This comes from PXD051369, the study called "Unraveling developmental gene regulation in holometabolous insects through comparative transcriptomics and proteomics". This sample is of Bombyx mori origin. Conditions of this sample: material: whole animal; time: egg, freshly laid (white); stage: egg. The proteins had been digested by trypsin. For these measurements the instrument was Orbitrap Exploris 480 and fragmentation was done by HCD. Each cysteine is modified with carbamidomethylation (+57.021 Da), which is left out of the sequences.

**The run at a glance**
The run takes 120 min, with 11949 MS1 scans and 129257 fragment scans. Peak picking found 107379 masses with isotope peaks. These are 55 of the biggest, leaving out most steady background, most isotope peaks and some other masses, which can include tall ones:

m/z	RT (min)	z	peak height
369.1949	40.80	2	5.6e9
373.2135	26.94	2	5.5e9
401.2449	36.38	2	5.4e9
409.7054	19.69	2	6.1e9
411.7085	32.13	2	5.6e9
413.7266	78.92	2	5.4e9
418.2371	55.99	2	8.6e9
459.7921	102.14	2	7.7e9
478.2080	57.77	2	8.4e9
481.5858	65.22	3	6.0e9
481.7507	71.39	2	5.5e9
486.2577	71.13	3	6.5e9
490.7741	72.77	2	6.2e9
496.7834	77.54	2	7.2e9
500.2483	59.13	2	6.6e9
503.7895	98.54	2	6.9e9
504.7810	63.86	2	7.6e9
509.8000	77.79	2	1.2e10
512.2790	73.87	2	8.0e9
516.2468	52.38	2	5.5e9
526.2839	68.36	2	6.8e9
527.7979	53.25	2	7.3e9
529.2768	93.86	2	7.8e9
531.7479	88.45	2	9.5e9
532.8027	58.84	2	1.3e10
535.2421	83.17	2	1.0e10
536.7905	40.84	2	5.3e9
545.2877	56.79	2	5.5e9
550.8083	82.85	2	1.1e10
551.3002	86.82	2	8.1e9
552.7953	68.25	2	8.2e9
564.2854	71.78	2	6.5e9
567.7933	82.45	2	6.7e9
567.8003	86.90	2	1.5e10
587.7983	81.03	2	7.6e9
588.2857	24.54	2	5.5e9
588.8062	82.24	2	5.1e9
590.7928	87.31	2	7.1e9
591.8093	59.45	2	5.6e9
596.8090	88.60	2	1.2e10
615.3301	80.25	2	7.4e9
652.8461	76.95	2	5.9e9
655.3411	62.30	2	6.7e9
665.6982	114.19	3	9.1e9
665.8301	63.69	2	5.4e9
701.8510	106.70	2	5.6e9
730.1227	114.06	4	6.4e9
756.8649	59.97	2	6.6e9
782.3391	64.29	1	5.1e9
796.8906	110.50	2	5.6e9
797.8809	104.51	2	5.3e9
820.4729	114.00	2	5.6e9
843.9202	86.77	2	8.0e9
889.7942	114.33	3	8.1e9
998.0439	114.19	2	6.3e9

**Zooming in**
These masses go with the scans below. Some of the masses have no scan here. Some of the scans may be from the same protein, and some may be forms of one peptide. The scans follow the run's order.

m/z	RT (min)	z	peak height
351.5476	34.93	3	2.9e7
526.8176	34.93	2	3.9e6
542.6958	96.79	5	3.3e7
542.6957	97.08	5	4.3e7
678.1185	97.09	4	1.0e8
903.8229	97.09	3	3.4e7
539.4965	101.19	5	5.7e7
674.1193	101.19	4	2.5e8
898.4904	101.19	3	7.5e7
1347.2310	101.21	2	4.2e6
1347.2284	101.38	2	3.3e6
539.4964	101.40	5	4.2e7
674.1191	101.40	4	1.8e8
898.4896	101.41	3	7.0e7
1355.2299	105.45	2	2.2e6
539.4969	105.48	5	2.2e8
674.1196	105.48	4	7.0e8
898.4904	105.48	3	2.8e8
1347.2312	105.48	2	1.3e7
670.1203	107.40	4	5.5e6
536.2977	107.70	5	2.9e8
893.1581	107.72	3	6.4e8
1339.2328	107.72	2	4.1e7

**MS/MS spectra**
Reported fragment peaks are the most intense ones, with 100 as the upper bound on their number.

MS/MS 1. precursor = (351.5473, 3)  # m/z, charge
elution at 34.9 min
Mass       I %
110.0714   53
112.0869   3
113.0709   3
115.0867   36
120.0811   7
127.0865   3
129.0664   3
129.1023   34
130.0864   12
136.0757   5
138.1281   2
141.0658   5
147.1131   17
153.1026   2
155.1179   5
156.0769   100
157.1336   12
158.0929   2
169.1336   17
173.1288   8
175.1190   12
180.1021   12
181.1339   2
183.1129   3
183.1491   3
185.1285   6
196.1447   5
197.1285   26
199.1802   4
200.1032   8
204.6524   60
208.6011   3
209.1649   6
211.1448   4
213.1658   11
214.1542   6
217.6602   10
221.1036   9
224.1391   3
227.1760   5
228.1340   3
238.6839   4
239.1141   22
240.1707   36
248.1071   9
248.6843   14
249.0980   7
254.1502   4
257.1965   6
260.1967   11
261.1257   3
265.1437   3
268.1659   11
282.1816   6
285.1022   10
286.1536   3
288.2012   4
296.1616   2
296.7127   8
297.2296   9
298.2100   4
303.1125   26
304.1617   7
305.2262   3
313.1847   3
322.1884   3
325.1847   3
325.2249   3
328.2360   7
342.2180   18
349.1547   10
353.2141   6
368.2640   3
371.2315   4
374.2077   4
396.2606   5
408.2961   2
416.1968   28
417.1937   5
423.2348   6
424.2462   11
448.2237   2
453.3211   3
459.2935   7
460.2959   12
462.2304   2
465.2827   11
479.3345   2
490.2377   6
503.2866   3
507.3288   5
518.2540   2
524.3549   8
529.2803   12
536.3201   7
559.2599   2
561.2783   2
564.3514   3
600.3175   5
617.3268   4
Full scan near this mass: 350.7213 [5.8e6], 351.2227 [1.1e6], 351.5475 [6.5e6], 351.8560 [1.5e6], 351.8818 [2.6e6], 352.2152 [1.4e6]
Likeliest peptide: KKPVALLM(+15.99)H 0.99
Protein: Egg-specific protein (693022, Q17219)
Peak annotations: y1 156.0769 | imm H 110.0714 | b2-NH3 240.1707 | b2^2+ 129.1023 | y3 416.1968 | y2 303.1125 | y2-CH4SO 239.1141 | y4 529.2803 | y4-CH4SO 465.2827 | internal-PVA 268.1659 | y2-H2O 285.1022 | b5 524.3549 | y5-CH4SO 536.3201 | b2 257.1965 | internal-KPVA 396.2606 | y5 600.3175 | b5-NH3 507.3288 | internal-LLM(+15.99) 374.2077 | internal-ALL 298.2100 | y4^2+ 265.1437 | y3^2+ 208.6011 | b4 453.3211 | internal-KPV 325.2249

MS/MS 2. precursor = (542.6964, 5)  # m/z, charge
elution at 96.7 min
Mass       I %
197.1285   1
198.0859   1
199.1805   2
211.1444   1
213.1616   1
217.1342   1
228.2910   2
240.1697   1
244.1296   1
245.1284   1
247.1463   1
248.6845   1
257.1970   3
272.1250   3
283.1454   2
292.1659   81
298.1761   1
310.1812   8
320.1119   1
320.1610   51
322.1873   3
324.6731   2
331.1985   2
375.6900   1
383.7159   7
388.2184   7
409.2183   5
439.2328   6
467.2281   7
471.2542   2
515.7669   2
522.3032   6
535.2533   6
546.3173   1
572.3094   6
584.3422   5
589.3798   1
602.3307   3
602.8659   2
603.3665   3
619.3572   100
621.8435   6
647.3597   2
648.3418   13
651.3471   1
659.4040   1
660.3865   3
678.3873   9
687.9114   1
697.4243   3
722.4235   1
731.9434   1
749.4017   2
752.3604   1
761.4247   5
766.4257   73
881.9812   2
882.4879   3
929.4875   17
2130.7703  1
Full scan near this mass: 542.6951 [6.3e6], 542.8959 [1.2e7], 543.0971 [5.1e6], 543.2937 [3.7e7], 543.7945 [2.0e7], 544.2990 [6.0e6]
Likeliest peptide: KKPVALLM(+15.99)HGLLGSADDWLLM(+15.99)GPSK 0.90
Protein: Egg-specific protein (693022, Q17219)
Peak annotations: y8-H2O 929.4875 | y6 648.3418 | y4 388.2184 | y5 535.2533 | y6-CH4SO 584.3422 | y7 761.4247 | b11^2+ isotope 603.3665 | b17^2+ isotope 882.4879 | b2 257.1970 | y7-CH4SO 697.4243 | y3 331.1985 | y6^2+ 324.6731 | b17^2+ 881.9812 | y5-CH4SO 471.2542 | b11^2+ 602.8659 | b14-H2O^2+ 722.4235 | b12^2+ 659.4040 | b2-NH3 240.1697 | b10^2+ 546.3173 | b13^2+ 687.9114

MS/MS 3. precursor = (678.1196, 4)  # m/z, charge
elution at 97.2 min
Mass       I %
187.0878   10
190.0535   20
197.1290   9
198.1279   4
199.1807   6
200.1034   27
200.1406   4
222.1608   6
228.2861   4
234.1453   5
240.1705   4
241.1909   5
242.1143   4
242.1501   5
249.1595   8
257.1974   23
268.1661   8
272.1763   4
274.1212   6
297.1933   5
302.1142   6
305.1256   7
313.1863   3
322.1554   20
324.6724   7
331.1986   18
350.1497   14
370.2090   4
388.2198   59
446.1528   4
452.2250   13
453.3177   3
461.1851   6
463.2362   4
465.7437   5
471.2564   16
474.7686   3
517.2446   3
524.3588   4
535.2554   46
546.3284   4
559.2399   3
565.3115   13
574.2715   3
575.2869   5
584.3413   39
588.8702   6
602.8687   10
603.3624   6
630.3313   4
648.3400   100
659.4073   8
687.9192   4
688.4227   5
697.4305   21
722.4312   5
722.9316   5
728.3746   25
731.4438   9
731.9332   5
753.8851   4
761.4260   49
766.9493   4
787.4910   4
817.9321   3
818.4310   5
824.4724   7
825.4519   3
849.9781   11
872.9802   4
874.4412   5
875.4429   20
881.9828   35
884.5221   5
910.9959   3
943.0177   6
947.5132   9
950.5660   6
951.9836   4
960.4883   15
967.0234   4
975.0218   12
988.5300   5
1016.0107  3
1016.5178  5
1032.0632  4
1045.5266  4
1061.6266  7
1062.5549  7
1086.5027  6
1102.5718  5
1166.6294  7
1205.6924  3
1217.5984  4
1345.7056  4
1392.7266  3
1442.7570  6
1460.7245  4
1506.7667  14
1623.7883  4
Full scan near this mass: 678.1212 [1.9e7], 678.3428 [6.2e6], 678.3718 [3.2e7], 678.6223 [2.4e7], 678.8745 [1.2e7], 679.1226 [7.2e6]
The same neutral mass as scan 2, in a different charge state. The peaks in common include scan 2's b13^2+, b17^2+, y3, y4, y5, y6, y6^2+ and y7.
Likeliest peptide: KKPVALLM(+15.99)HGLLGSADDWLLM(+15.99)GPSK 0.99
Protein: Egg-specific protein (693022, Q17219)
Peak annotations: y6 648.3400 | y4 388.2198 | y7 761.4260 | y5 535.2554 | y6-CH4SO 584.3413 | b17^2+ 881.9828 | b2 257.1974 | y7-CH4SO 697.4305 | y3 331.1986 | y5-CH4SO 471.2564 | b18^2+ 975.0218 | b11^2+ 602.8687 | internal-PV 197.1290 | y8 947.5132 | b14^2+ 731.4438 | internal-PVA 268.1661 | b12^2+ 659.4073 | b16^2+ 824.4724 | y6^2+ 324.6724 | internal-DW-CO 274.1212 | internal-DW 302.1142 | y2 234.1453 | b14-NH3^2+ 722.9316 | b14-H2O^2+ 722.4312 | y8-NH3^2+ 465.7437 | y23^3+ 818.4310 | b13^2+ isotope 688.4227 | b15^2+ 766.9493 | b13^2+ 687.9192 | y6-H2O 630.3313 | b10^2+ 546.3284 | y4-H2O 370.2090 | b2-NH3 240.1705 | b5 524.3588 | b17-H2O^2+ 872.9802 | internal-GPS 242.1143 | y5-H2O 517.2446 | y3-H2O 313.1863 | b4 453.3177
Probable second peptide in the scan: AQWYLQPAKYDKDNLFYIYNR [z=4] - b2 200.1034 | y3 452.2250 | y4 565.3115 | y5 728.3746 | y6 875.4429 | y7 988.5300 | y8 1102.5718 | y9 1217.5984 | y11 1460.7245 | y12 1623.7883

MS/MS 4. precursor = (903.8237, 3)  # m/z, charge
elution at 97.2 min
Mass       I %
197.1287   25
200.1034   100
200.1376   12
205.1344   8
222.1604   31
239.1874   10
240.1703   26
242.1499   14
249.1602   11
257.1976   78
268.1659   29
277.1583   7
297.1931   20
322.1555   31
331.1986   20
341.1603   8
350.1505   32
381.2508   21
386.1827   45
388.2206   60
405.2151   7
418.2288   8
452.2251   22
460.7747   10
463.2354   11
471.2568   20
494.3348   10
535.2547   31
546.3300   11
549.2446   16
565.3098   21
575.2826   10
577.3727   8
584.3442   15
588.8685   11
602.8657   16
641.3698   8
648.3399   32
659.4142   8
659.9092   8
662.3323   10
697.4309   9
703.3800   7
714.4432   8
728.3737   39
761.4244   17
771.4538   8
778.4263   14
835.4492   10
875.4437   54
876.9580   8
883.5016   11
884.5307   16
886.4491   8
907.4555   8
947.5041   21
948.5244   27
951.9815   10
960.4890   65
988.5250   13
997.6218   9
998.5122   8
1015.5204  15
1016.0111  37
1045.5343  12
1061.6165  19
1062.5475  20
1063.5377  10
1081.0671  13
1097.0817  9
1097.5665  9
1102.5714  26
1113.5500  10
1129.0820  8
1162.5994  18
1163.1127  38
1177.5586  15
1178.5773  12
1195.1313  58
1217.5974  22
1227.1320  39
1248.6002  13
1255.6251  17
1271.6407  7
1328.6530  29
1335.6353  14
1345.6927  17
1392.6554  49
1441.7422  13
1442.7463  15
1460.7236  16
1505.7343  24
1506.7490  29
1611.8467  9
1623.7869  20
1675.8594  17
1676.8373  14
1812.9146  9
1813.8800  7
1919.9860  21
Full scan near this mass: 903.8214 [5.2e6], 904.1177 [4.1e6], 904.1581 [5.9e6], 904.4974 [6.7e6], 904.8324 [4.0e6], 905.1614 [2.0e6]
Same neutral mass as scan 3, in a different charge state and at about the same time. Shared peaks include that scan's b11^2+, b12^2+, y3, y4, y5, y6, y7 and y8.
Likeliest peptide: KKPVALLM(+15.99)HGLLGSADDWLLM(+15.99)GPSK 0.99
Protein: Egg-specific protein (693022, Q17219)
Peak annotations: b2 257.1976 | y4 388.2206 | y23-CH4SO^2+ 1195.1313 | y13 1392.6554 | y23^2+ 1227.1320 | y6 648.3399 | y5 535.2547 | internal-PVA 268.1659 | y14 isotope 1506.7490 | y13-CH4SO 1328.6530 | b2-NH3 240.1703 | y14 1505.7343 | internal-PVAL 381.2508 | y8 947.5041 | y5-CH4SO 471.2568 | y3 331.1986 | y9 1062.5475 | y7 761.4244 | y16 1675.8594 | b11^2+ 602.8657 | y6-CH4SO 584.3442 | y14-CH4SO isotope 1442.7463 | y10 1177.5586 | y12 1335.6353 | y14-CH4SO 1441.7422 | y11 1248.6002 | y8-CH4SO 883.5016 | b10^2+ 546.3300 | internal-PVALL 494.3348 | b2-H2O 239.1874 | y16-CH4SO 1611.8467 | y17 1812.9146 | y7-CH4SO 697.4309 | y21-CH4SO^2+ 1097.0817 | y21^2+ 1129.0820 | internal-PVALLM(+15.99) 641.3698 | b12^2+ 659.4142
Probable second peptide in the scan: AQWYLQPAKYDKDNLFYIYNR [z=3] - b2 200.1034 | b3 386.1827 | y3 452.2251 | b4 549.2446 | y4 565.3098 | b5 662.3323 | y5 728.3737 | y6 875.4437 | y7 988.5250 | y8 1102.5714 | y9 1217.5974 | y10 1345.6927 | y11 1460.7236 | y12 1623.7869

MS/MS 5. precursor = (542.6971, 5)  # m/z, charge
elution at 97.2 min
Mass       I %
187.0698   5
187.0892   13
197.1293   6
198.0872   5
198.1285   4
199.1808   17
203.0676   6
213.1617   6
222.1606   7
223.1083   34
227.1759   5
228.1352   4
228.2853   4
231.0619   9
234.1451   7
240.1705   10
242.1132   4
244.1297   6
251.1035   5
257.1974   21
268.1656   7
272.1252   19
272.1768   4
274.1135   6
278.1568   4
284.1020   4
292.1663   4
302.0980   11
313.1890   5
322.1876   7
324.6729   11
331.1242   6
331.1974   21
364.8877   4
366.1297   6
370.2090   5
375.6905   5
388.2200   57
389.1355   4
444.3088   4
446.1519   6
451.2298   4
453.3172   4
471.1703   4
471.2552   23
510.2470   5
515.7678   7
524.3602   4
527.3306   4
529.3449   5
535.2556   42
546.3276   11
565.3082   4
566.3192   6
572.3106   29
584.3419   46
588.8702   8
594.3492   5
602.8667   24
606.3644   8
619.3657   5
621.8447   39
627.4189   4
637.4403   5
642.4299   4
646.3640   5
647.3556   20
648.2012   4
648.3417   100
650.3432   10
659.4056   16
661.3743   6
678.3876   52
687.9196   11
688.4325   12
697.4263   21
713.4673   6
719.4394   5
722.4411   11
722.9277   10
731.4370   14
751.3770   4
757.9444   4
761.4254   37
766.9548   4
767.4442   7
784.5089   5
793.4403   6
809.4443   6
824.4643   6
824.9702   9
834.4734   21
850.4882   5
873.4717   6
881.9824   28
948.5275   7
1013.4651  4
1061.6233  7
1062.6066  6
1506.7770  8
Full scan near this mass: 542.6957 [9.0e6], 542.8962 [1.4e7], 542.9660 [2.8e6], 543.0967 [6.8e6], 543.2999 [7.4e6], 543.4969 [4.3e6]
Same neutral mass as scan 4, at another charge and at about the same time. Recurring here: that scan's b10^2+, b11^2+, b12^2+, y3, y4, y5, y6 and y7.
Likeliest peptide: KKPVALLM(+15.99)HGLLGSADDWLLM(+15.99)GPSK 0.99
Protein: Egg-specific protein (693022, Q17219)
Peak annotations: y6 648.3417 | y4 388.2200 | y6-CH4SO 584.3419 | y5 535.2556 | y7 761.4254 | b17^2+ 881.9824 | b11^2+ 602.8667 | y5-CH4SO 471.2552 | y7-CH4SO 697.4263 | y3 331.1974 | b2 257.1974 | internal-LL-CO 199.1808 | b12^2+ 659.4056 | b14^2+ 731.4370 | internal-ADD 302.0980 | y6^2+ 324.6729 | b10^2+ 546.3276 | b13^2+ 687.9196 | b18^3+ 650.3432 | b2-NH3 240.1705 | b14-NH3^2+ 722.9277 | internal-DD 231.0619 | b16^2+ isotope 824.9702 | internal-PVA 268.1656 | y2 234.1451 | b17-NH3^2+ 873.4717 | internal-PV 197.1293 | internal-GSAD 331.1242 | b16^2+ 824.4643 | internal-DD-CO 203.0676 | internal-LL 227.1759 | b6 637.4403 | y3-H2O 313.1890 | b11-NH3^2+ 594.3492 | y4-H2O 370.2090 | internal-AD 187.0698 | b4 453.3172 | b5 524.3602 | internal-GPS 242.1132 | b15^2+ 766.9548 | b15-H2O^2+ 757.9444

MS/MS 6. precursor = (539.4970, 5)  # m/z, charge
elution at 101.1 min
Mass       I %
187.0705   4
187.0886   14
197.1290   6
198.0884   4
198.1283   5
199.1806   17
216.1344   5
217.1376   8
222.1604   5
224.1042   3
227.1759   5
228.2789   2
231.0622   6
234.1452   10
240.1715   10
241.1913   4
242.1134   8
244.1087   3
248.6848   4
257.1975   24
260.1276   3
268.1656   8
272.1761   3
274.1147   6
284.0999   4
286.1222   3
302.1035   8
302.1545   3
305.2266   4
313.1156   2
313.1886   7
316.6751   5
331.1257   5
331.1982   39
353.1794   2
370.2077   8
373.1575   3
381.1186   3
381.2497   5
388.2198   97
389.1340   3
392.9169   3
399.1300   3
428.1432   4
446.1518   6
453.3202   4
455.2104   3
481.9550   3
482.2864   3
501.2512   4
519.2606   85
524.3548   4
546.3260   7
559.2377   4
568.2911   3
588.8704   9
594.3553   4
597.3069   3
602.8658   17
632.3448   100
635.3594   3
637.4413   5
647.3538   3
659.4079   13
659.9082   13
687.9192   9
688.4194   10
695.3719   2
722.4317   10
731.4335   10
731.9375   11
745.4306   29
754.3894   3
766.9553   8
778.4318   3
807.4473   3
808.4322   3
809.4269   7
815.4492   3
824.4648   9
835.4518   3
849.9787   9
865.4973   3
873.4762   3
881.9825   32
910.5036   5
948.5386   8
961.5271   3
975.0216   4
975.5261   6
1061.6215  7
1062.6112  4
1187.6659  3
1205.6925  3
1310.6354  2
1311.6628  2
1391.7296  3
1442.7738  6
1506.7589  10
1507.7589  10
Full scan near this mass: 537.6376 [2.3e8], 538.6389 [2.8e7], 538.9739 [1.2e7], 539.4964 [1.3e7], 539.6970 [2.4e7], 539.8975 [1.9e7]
Compared with scan 2, the neutral mass is about 16.00 Da lighter. Shared peaks include that scan's b2, b10^2+, b11^2+, b12^2+, b13^2+, b17^2+, y3 and y4. Shifted by that mass, divided by the ion's charge: scan 2's y5 to 519.2606, y6 to 632.3448, y6^2+ to 316.6751, y7 to 745.4306.
Likeliest peptide: KKPVALLM(+15.99)HGLLGSADDWLLMGPSK 0.99
Protein: Egg-specific protein (693022, Q17219)
Peak annotations: y6 632.3448 | y4 388.2198 | y5 519.2606 | y3 331.1982 | b17^2+ 881.9825 | y7 745.4306 | b2 257.1975 | b11^2+ 602.8658 | internal-LL-CO 199.1806 | b12^2+ isotope 659.9082 | b12^2+ 659.4079 | b14^2+ isotope 731.9375 | b14-H2O^2+ 722.4317 | b14^2+ 731.4335 | b2-NH3 240.1715 | y2 234.1452 | b13^2+ isotope 688.4194 | b13^2+ 687.9192 | b16^2+ 824.4648 | b15^2+ 766.9553 | y4-H2O 370.2077 | internal-PVA 268.1656 | internal-GPS 242.1134 | b10^2+ 546.3260 | y3-H2O 313.1886 | internal-PV 197.1290 | b18^2+ isotope 975.5261 | internal-DD 231.0622 | y6^2+ 316.6751 | y2-H2O 216.1344 | b6 637.4413 | internal-LL 227.1759 | internal-GSAD 331.1257 | internal-PVAL 381.2497 | b5 524.3548 | internal-AD 187.0705 | b11-NH3^2+ 594.3553 | y5-H2O 501.2512 | b4 453.3202 | b18^2+ 975.0216 | internal-MGP 286.1222 | b17-NH3^2+ 873.4762 | internal-SADD 389.1340 | internal-GPS-H2O 224.1042 | internal-MGPS 373.1575 | internal-LMG 302.1545 | internal-LM(+15.99)HG 455.2104

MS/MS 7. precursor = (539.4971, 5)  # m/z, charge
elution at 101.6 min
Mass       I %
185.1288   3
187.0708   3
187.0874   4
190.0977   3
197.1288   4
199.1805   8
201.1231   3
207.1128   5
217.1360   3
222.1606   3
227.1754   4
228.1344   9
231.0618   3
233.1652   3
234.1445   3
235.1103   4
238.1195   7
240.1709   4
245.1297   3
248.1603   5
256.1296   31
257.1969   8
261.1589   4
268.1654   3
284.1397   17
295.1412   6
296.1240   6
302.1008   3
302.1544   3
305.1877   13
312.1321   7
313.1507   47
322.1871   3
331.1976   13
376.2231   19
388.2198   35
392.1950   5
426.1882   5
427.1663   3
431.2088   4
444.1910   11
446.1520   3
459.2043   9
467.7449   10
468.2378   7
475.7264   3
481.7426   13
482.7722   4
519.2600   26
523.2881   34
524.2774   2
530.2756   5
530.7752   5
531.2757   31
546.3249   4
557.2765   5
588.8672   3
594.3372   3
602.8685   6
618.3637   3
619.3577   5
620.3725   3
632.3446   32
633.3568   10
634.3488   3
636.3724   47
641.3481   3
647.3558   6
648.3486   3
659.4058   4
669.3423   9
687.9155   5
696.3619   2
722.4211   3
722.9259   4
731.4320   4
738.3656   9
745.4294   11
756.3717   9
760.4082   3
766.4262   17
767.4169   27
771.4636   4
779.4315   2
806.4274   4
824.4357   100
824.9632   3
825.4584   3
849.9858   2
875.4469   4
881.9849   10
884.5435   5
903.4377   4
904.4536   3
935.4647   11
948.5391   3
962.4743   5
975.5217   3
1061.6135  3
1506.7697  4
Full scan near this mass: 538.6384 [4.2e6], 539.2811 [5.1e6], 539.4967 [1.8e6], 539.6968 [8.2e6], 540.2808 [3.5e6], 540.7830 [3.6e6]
The same precursor as scan 6. The peaks in common include that scan's b14^2+, b17^2+, y2, y3, y4, y5, y6 and y7.
Likeliest peptide: KKPVALLM(+15.99)HGLLGSADDWLLMGPSK 0.99
Protein: Egg-specific protein (693022, Q17219)
Peak annotations: y4 388.2198 | y6 632.3446 | y5 519.2600 | y3 331.1976 | y7 745.4294 | b17^2+ 881.9849 | b2 257.1969 | b11^2+ 602.8685 | b13^2+ 687.9155 | b12^2+ 659.4058 | b10^2+ 546.3249 | b14^2+ 731.4320 | b2-NH3 240.1709 | b14-NH3^2+ 722.9259 | b14-H2O^2+ 722.4211 | y2 234.1445

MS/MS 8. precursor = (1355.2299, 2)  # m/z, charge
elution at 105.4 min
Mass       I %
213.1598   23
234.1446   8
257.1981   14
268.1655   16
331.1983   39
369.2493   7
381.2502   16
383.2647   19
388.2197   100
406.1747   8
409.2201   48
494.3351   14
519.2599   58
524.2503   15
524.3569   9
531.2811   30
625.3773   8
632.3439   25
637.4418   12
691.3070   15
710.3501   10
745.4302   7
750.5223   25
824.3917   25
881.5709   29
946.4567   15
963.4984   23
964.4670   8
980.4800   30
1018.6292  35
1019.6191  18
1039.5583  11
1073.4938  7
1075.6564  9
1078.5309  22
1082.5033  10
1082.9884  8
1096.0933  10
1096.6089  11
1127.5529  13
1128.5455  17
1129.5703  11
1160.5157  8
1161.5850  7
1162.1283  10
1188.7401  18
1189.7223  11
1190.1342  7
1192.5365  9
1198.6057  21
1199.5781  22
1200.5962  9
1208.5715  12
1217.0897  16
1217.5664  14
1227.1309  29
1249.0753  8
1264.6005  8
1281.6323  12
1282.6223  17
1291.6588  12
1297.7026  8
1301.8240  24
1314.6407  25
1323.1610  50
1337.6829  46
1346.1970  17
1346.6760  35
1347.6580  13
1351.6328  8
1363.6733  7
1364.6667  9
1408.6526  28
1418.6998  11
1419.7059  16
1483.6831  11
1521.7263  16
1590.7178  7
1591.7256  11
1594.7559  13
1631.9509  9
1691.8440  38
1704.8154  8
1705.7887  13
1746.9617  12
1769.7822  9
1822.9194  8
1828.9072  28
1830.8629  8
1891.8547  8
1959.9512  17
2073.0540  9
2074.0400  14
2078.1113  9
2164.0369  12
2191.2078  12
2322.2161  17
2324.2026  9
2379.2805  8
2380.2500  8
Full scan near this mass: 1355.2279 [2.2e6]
The same neutral mass as scan 2, in a different charge state, but 9 min later. A modification may sit on another residue here, which would move the fragments between the two sites. The peaks in common include that scan's b2, y3 and y4.
Likeliest peptide: KKPVALLMHGLLGSADDW(+15.99)LLM(+15.99)GPSK 0.95
Protein: Egg-specific protein (693022, Q17219)
Peak annotations: y4 388.2197 | y3 331.1983 | y16 1691.8440 | b9 1018.6292 | y18^2+ 980.4800 | y23^2+ 1227.1309 | b8 881.5709 | y17 1828.9072 | y13 1408.6526 | b7 750.5223 | b12 1301.8240 | y8 963.4984 | y9 1078.5309 | b11 1188.7401 | y18 1959.9512 | b21 2322.2161 | precursor-H2O^2+ 1346.1970 | y14 1521.7263 | internal-PVA 268.1655 | internal-PVAL 381.2502 | y8-NH3 946.4567 | internal-PVALL 494.3351 | b2 257.1981 | y19 isotope 2074.0400 | b17 1746.9617 | b6 637.4418 | b16 1631.9509 | b10 1075.6564 | b5 524.3569 | y11-CH4SO 1200.5962 | y19 2073.0540 | y12 1351.6328 | y11 1264.6005 | y2 234.1446 | internal-PVALLM 625.3773 | b22 2379.2805 | b22^2+ 1190.1342

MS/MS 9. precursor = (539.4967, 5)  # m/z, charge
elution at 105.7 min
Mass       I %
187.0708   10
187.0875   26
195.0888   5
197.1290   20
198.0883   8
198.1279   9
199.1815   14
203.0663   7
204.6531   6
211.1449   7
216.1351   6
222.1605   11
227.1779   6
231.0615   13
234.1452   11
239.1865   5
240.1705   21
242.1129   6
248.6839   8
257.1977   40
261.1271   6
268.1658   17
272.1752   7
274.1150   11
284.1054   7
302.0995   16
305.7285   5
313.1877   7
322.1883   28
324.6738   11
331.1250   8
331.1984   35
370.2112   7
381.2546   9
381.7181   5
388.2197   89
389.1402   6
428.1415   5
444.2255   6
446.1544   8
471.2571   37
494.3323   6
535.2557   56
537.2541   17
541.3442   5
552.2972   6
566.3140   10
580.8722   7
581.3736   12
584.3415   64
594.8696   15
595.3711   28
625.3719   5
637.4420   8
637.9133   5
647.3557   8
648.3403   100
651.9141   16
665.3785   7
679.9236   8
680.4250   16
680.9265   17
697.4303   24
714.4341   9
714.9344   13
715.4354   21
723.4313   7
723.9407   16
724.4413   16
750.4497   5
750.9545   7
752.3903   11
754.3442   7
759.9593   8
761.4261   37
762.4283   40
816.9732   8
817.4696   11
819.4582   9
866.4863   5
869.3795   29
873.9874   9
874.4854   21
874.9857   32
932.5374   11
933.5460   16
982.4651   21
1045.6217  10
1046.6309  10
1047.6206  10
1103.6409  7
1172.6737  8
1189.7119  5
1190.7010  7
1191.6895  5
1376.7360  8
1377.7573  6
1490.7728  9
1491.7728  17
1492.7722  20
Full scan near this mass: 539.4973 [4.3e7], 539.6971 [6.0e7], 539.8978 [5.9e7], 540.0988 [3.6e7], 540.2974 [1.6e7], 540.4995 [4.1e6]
Same precursor as scan 6, but 5 min later. A modification may sit on another residue here, which would move the fragments between the two sites. Shared peaks include that scan's b2, b6, y2, y3 and y4.
Likeliest peptide: KKPVALLMHGLLGSADDWLLM(+15.99)GPSK 0.99
Protein: Egg-specific protein (693022, Q17219)
Peak annotations: y6 648.3403 | y4 388.2197 | y6-CH4SO 584.3415 | y5 535.2557 | b2 257.1977 | y5-CH4SO 471.2571 | y7 761.4261 | y3 331.1984 | y7-CH4SO 697.4303 | b14-H2O^2+ 2nd isotope 715.4354 | b2-NH3 240.1705 | internal-PVA 268.1658 | internal-ADD 302.0995 | b11^2+ 594.8696 | b14-H2O^2+ isotope 714.9344 | y2 234.1452 | y6^2+ 324.6738 | b17^2+ 873.9874 | b14-H2O^2+ 714.4341 | internal-GSAD 331.1250 | b6 637.4420 | b13^2+ 679.9236 | y4-H2O 370.2112 | y3-H2O 313.1877 | b15-NH3^2+ isotope 750.9545 | internal-PVALL 494.3323 | internal-GPS 242.1129 | y2-H2O 216.1351 | b15-NH3^2+ 750.4497 | internal-PVALLM 625.3719 | b2-H2O 239.1865

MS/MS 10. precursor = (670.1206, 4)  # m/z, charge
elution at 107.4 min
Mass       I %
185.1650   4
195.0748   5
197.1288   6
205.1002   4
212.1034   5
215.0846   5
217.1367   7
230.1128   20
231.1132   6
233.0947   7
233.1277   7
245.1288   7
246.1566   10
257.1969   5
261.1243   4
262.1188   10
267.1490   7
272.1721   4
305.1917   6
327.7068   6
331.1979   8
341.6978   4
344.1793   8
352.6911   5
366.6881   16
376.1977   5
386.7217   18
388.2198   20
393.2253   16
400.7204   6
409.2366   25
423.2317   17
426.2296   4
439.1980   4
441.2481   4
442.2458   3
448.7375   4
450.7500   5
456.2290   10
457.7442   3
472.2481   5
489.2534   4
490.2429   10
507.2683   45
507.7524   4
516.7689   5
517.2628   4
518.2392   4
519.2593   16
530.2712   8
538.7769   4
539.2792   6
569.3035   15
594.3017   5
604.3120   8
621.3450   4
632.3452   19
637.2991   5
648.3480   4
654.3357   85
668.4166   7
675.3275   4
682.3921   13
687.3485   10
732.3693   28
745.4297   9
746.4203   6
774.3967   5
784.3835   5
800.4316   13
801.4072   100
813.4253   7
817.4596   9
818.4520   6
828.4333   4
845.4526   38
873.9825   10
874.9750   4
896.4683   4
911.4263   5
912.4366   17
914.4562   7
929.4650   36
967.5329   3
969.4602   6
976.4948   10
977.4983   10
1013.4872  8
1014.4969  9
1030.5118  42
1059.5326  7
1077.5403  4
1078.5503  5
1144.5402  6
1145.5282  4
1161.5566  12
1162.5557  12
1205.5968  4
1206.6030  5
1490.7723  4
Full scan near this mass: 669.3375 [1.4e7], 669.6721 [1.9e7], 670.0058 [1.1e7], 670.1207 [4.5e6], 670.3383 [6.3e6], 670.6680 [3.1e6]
Relative to scan 9, the neutral mass is about 15.99 Da lighter. Shared peaks include that scan's b2, b17^2+, y3 and y4. Shifted by that mass: scan 9's y5 to 519.2593, y6 to 632.3452, y7 to 745.4297.
Likeliest peptide: KKPVALLMHGLLGSADDWLLMGPSK 0.90
Protein: Egg-specific protein (693022, Q17219)
Peak annotations: y4 388.2198 | y6 632.3452 | y5 519.2593 | y10 isotope 1162.5557 | y10 1161.5566 | b17^2+ 873.9825 | y7 745.4297 | y3 331.1979 | y10-NH3 1144.5402 | b2 257.1969 | y8-NH3^2+ 457.7442

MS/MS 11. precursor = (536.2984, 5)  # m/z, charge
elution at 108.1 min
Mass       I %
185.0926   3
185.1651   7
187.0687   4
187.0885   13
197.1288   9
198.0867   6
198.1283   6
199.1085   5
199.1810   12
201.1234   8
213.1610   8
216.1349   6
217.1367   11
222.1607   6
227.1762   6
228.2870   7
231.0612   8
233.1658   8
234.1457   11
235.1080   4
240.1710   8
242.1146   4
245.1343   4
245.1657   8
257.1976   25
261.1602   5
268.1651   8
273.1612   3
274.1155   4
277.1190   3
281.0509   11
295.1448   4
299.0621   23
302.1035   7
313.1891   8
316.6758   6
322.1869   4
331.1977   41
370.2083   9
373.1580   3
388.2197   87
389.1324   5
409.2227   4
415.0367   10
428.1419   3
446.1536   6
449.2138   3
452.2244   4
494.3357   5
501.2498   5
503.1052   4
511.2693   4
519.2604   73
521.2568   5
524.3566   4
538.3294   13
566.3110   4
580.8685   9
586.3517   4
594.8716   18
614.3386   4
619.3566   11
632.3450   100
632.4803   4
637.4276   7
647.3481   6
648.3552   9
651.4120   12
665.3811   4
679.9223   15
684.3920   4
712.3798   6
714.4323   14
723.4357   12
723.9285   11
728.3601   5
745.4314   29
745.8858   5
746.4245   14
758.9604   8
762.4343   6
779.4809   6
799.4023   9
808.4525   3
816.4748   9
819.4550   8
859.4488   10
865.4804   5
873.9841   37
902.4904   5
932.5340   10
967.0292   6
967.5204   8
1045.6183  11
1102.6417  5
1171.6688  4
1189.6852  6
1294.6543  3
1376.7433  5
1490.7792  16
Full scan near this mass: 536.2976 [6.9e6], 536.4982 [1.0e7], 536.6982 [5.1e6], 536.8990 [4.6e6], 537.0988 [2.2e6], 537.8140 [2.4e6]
The same neutral mass as scan 10, in a different charge state. Shared peaks include scan 10's b2, b17^2+, y3, y4, y5, y6 and y7.
Likeliest peptide: KKPVALLMHGLLGSADDWLLMGPSK 0.99
Protein: Egg-specific protein (693022, Q17219)
Peak annotations: y6 632.3450 | y4 388.2197 | y5 519.2604 | y3 331.1977 | b17^2+ 873.9841 | y7 745.4314 | b2 257.1976 | b11^2+ 594.8716 | b13^2+ 679.9223 | b14-H2O^2+ 714.4323 | b10^2+ 538.3294 | b12^2+ 651.4120 | b14^2+ 723.4357 | internal-LL-CO 199.1810 | internal-LM-CO 217.1367 | y2 234.1457 | internal-PV 197.1288 | y4-H2O 370.2083 | b16^2+ 816.4748 | b2-NH3 240.1710 | b15^2+ 758.9604 | internal-PVA 268.1651 | internal-DD 231.0612 | y3-H2O 313.1891 | internal-LL 227.1762 | y6^2+ 316.6758 | y2-H2O 216.1349 | b18^2+ 967.0292 | internal-PVALL 494.3357 | internal-SADD 389.1324 | y5-H2O 501.2498 | internal-GPS 242.1146 | b5 524.3566 | internal-LM 245.1343 | b11-NH3^2+ 586.3517 | y6-H2O 614.3386 | internal-PS 185.0926 | internal-MGPS 373.1580

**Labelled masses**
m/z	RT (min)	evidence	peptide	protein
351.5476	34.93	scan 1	KKPVALLM(+15.99)H	Egg-specific protein (Q17219)
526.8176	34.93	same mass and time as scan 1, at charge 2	KKPVALLM(+15.99)H	Egg-specific protein (Q17219)
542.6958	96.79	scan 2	KKPVALLM(+15.99)HGLLGSADDWLLM(+15.99)GPSK	Egg-specific protein (Q17219)
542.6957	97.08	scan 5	KKPVALLM(+15.99)HGLLGSADDWLLM(+15.99)GPSK	Egg-specific protein (Q17219)
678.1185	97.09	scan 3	KKPVALLM(+15.99)HGLLGSADDWLLM(+15.99)GPSK	Egg-specific protein (Q17219)
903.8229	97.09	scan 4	KKPVALLM(+15.99)HGLLGSADDWLLM(+15.99)GPSK	Egg-specific protein (Q17219)
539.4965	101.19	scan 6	KKPVALLM(+15.99)HGLLGSADDWLLMGPSK	Egg-specific protein (Q17219)
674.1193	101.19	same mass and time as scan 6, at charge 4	KKPVALLM(+15.99)HGLLGSADDWLLMGPSK	Egg-specific protein (Q17219)
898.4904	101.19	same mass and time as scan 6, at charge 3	KKPVALLM(+15.99)HGLLGSADDWLLMGPSK	Egg-specific protein (Q17219)
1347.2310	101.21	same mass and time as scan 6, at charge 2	KKPVALLM(+15.99)HGLLGSADDWLLMGPSK	Egg-specific protein (Q17219)
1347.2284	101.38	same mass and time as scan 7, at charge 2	KKPVALLM(+15.99)HGLLGSADDWLLMGPSK	Egg-specific protein (Q17219)
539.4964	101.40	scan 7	KKPVALLM(+15.99)HGLLGSADDWLLMGPSK	Egg-specific protein (Q17219)
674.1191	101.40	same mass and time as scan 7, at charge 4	KKPVALLM(+15.99)HGLLGSADDWLLMGPSK	Egg-specific protein (Q17219)
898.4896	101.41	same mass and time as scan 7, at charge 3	KKPVALLM(+15.99)HGLLGSADDWLLMGPSK	Egg-specific protein (Q17219)
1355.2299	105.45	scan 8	KKPVALLMHGLLGSADDW(+15.99)LLM(+15.99)GPSK	Egg-specific protein (Q17219)
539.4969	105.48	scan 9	KKPVALLMHGLLGSADDWLLM(+15.99)GPSK	Egg-specific protein (Q17219)
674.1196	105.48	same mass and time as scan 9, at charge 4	KKPVALLMHGLLGSADDWLLM(+15.99)GPSK	Egg-specific protein (Q17219)
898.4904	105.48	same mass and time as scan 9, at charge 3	KKPVALLMHGLLGSADDWLLM(+15.99)GPSK	Egg-specific protein (Q17219)
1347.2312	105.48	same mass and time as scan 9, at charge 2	KKPVALLMHGLLGSADDWLLM(+15.99)GPSK	Egg-specific protein (Q17219)
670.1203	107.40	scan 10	KKPVALLMHGLLGSADDWLLMGPSK	Egg-specific protein (Q17219)
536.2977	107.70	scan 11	KKPVALLMHGLLGSADDWLLMGPSK	Egg-specific protein (Q17219)
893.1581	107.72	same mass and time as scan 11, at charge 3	KKPVALLMHGLLGSADDWLLMGPSK	Egg-specific protein (Q17219)
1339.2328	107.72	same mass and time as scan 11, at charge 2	KKPVALLMHGLLGSADDWLLMGPSK	Egg-specific protein (Q17219)

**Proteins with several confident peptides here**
- Scans 1, 2, 3, 4, 5, 6, 7, 8, 9, 10 and 11: 2 peptides of Egg-specific protein (693022, Q17219). These scans cover residues 232-256 of its 559 residues.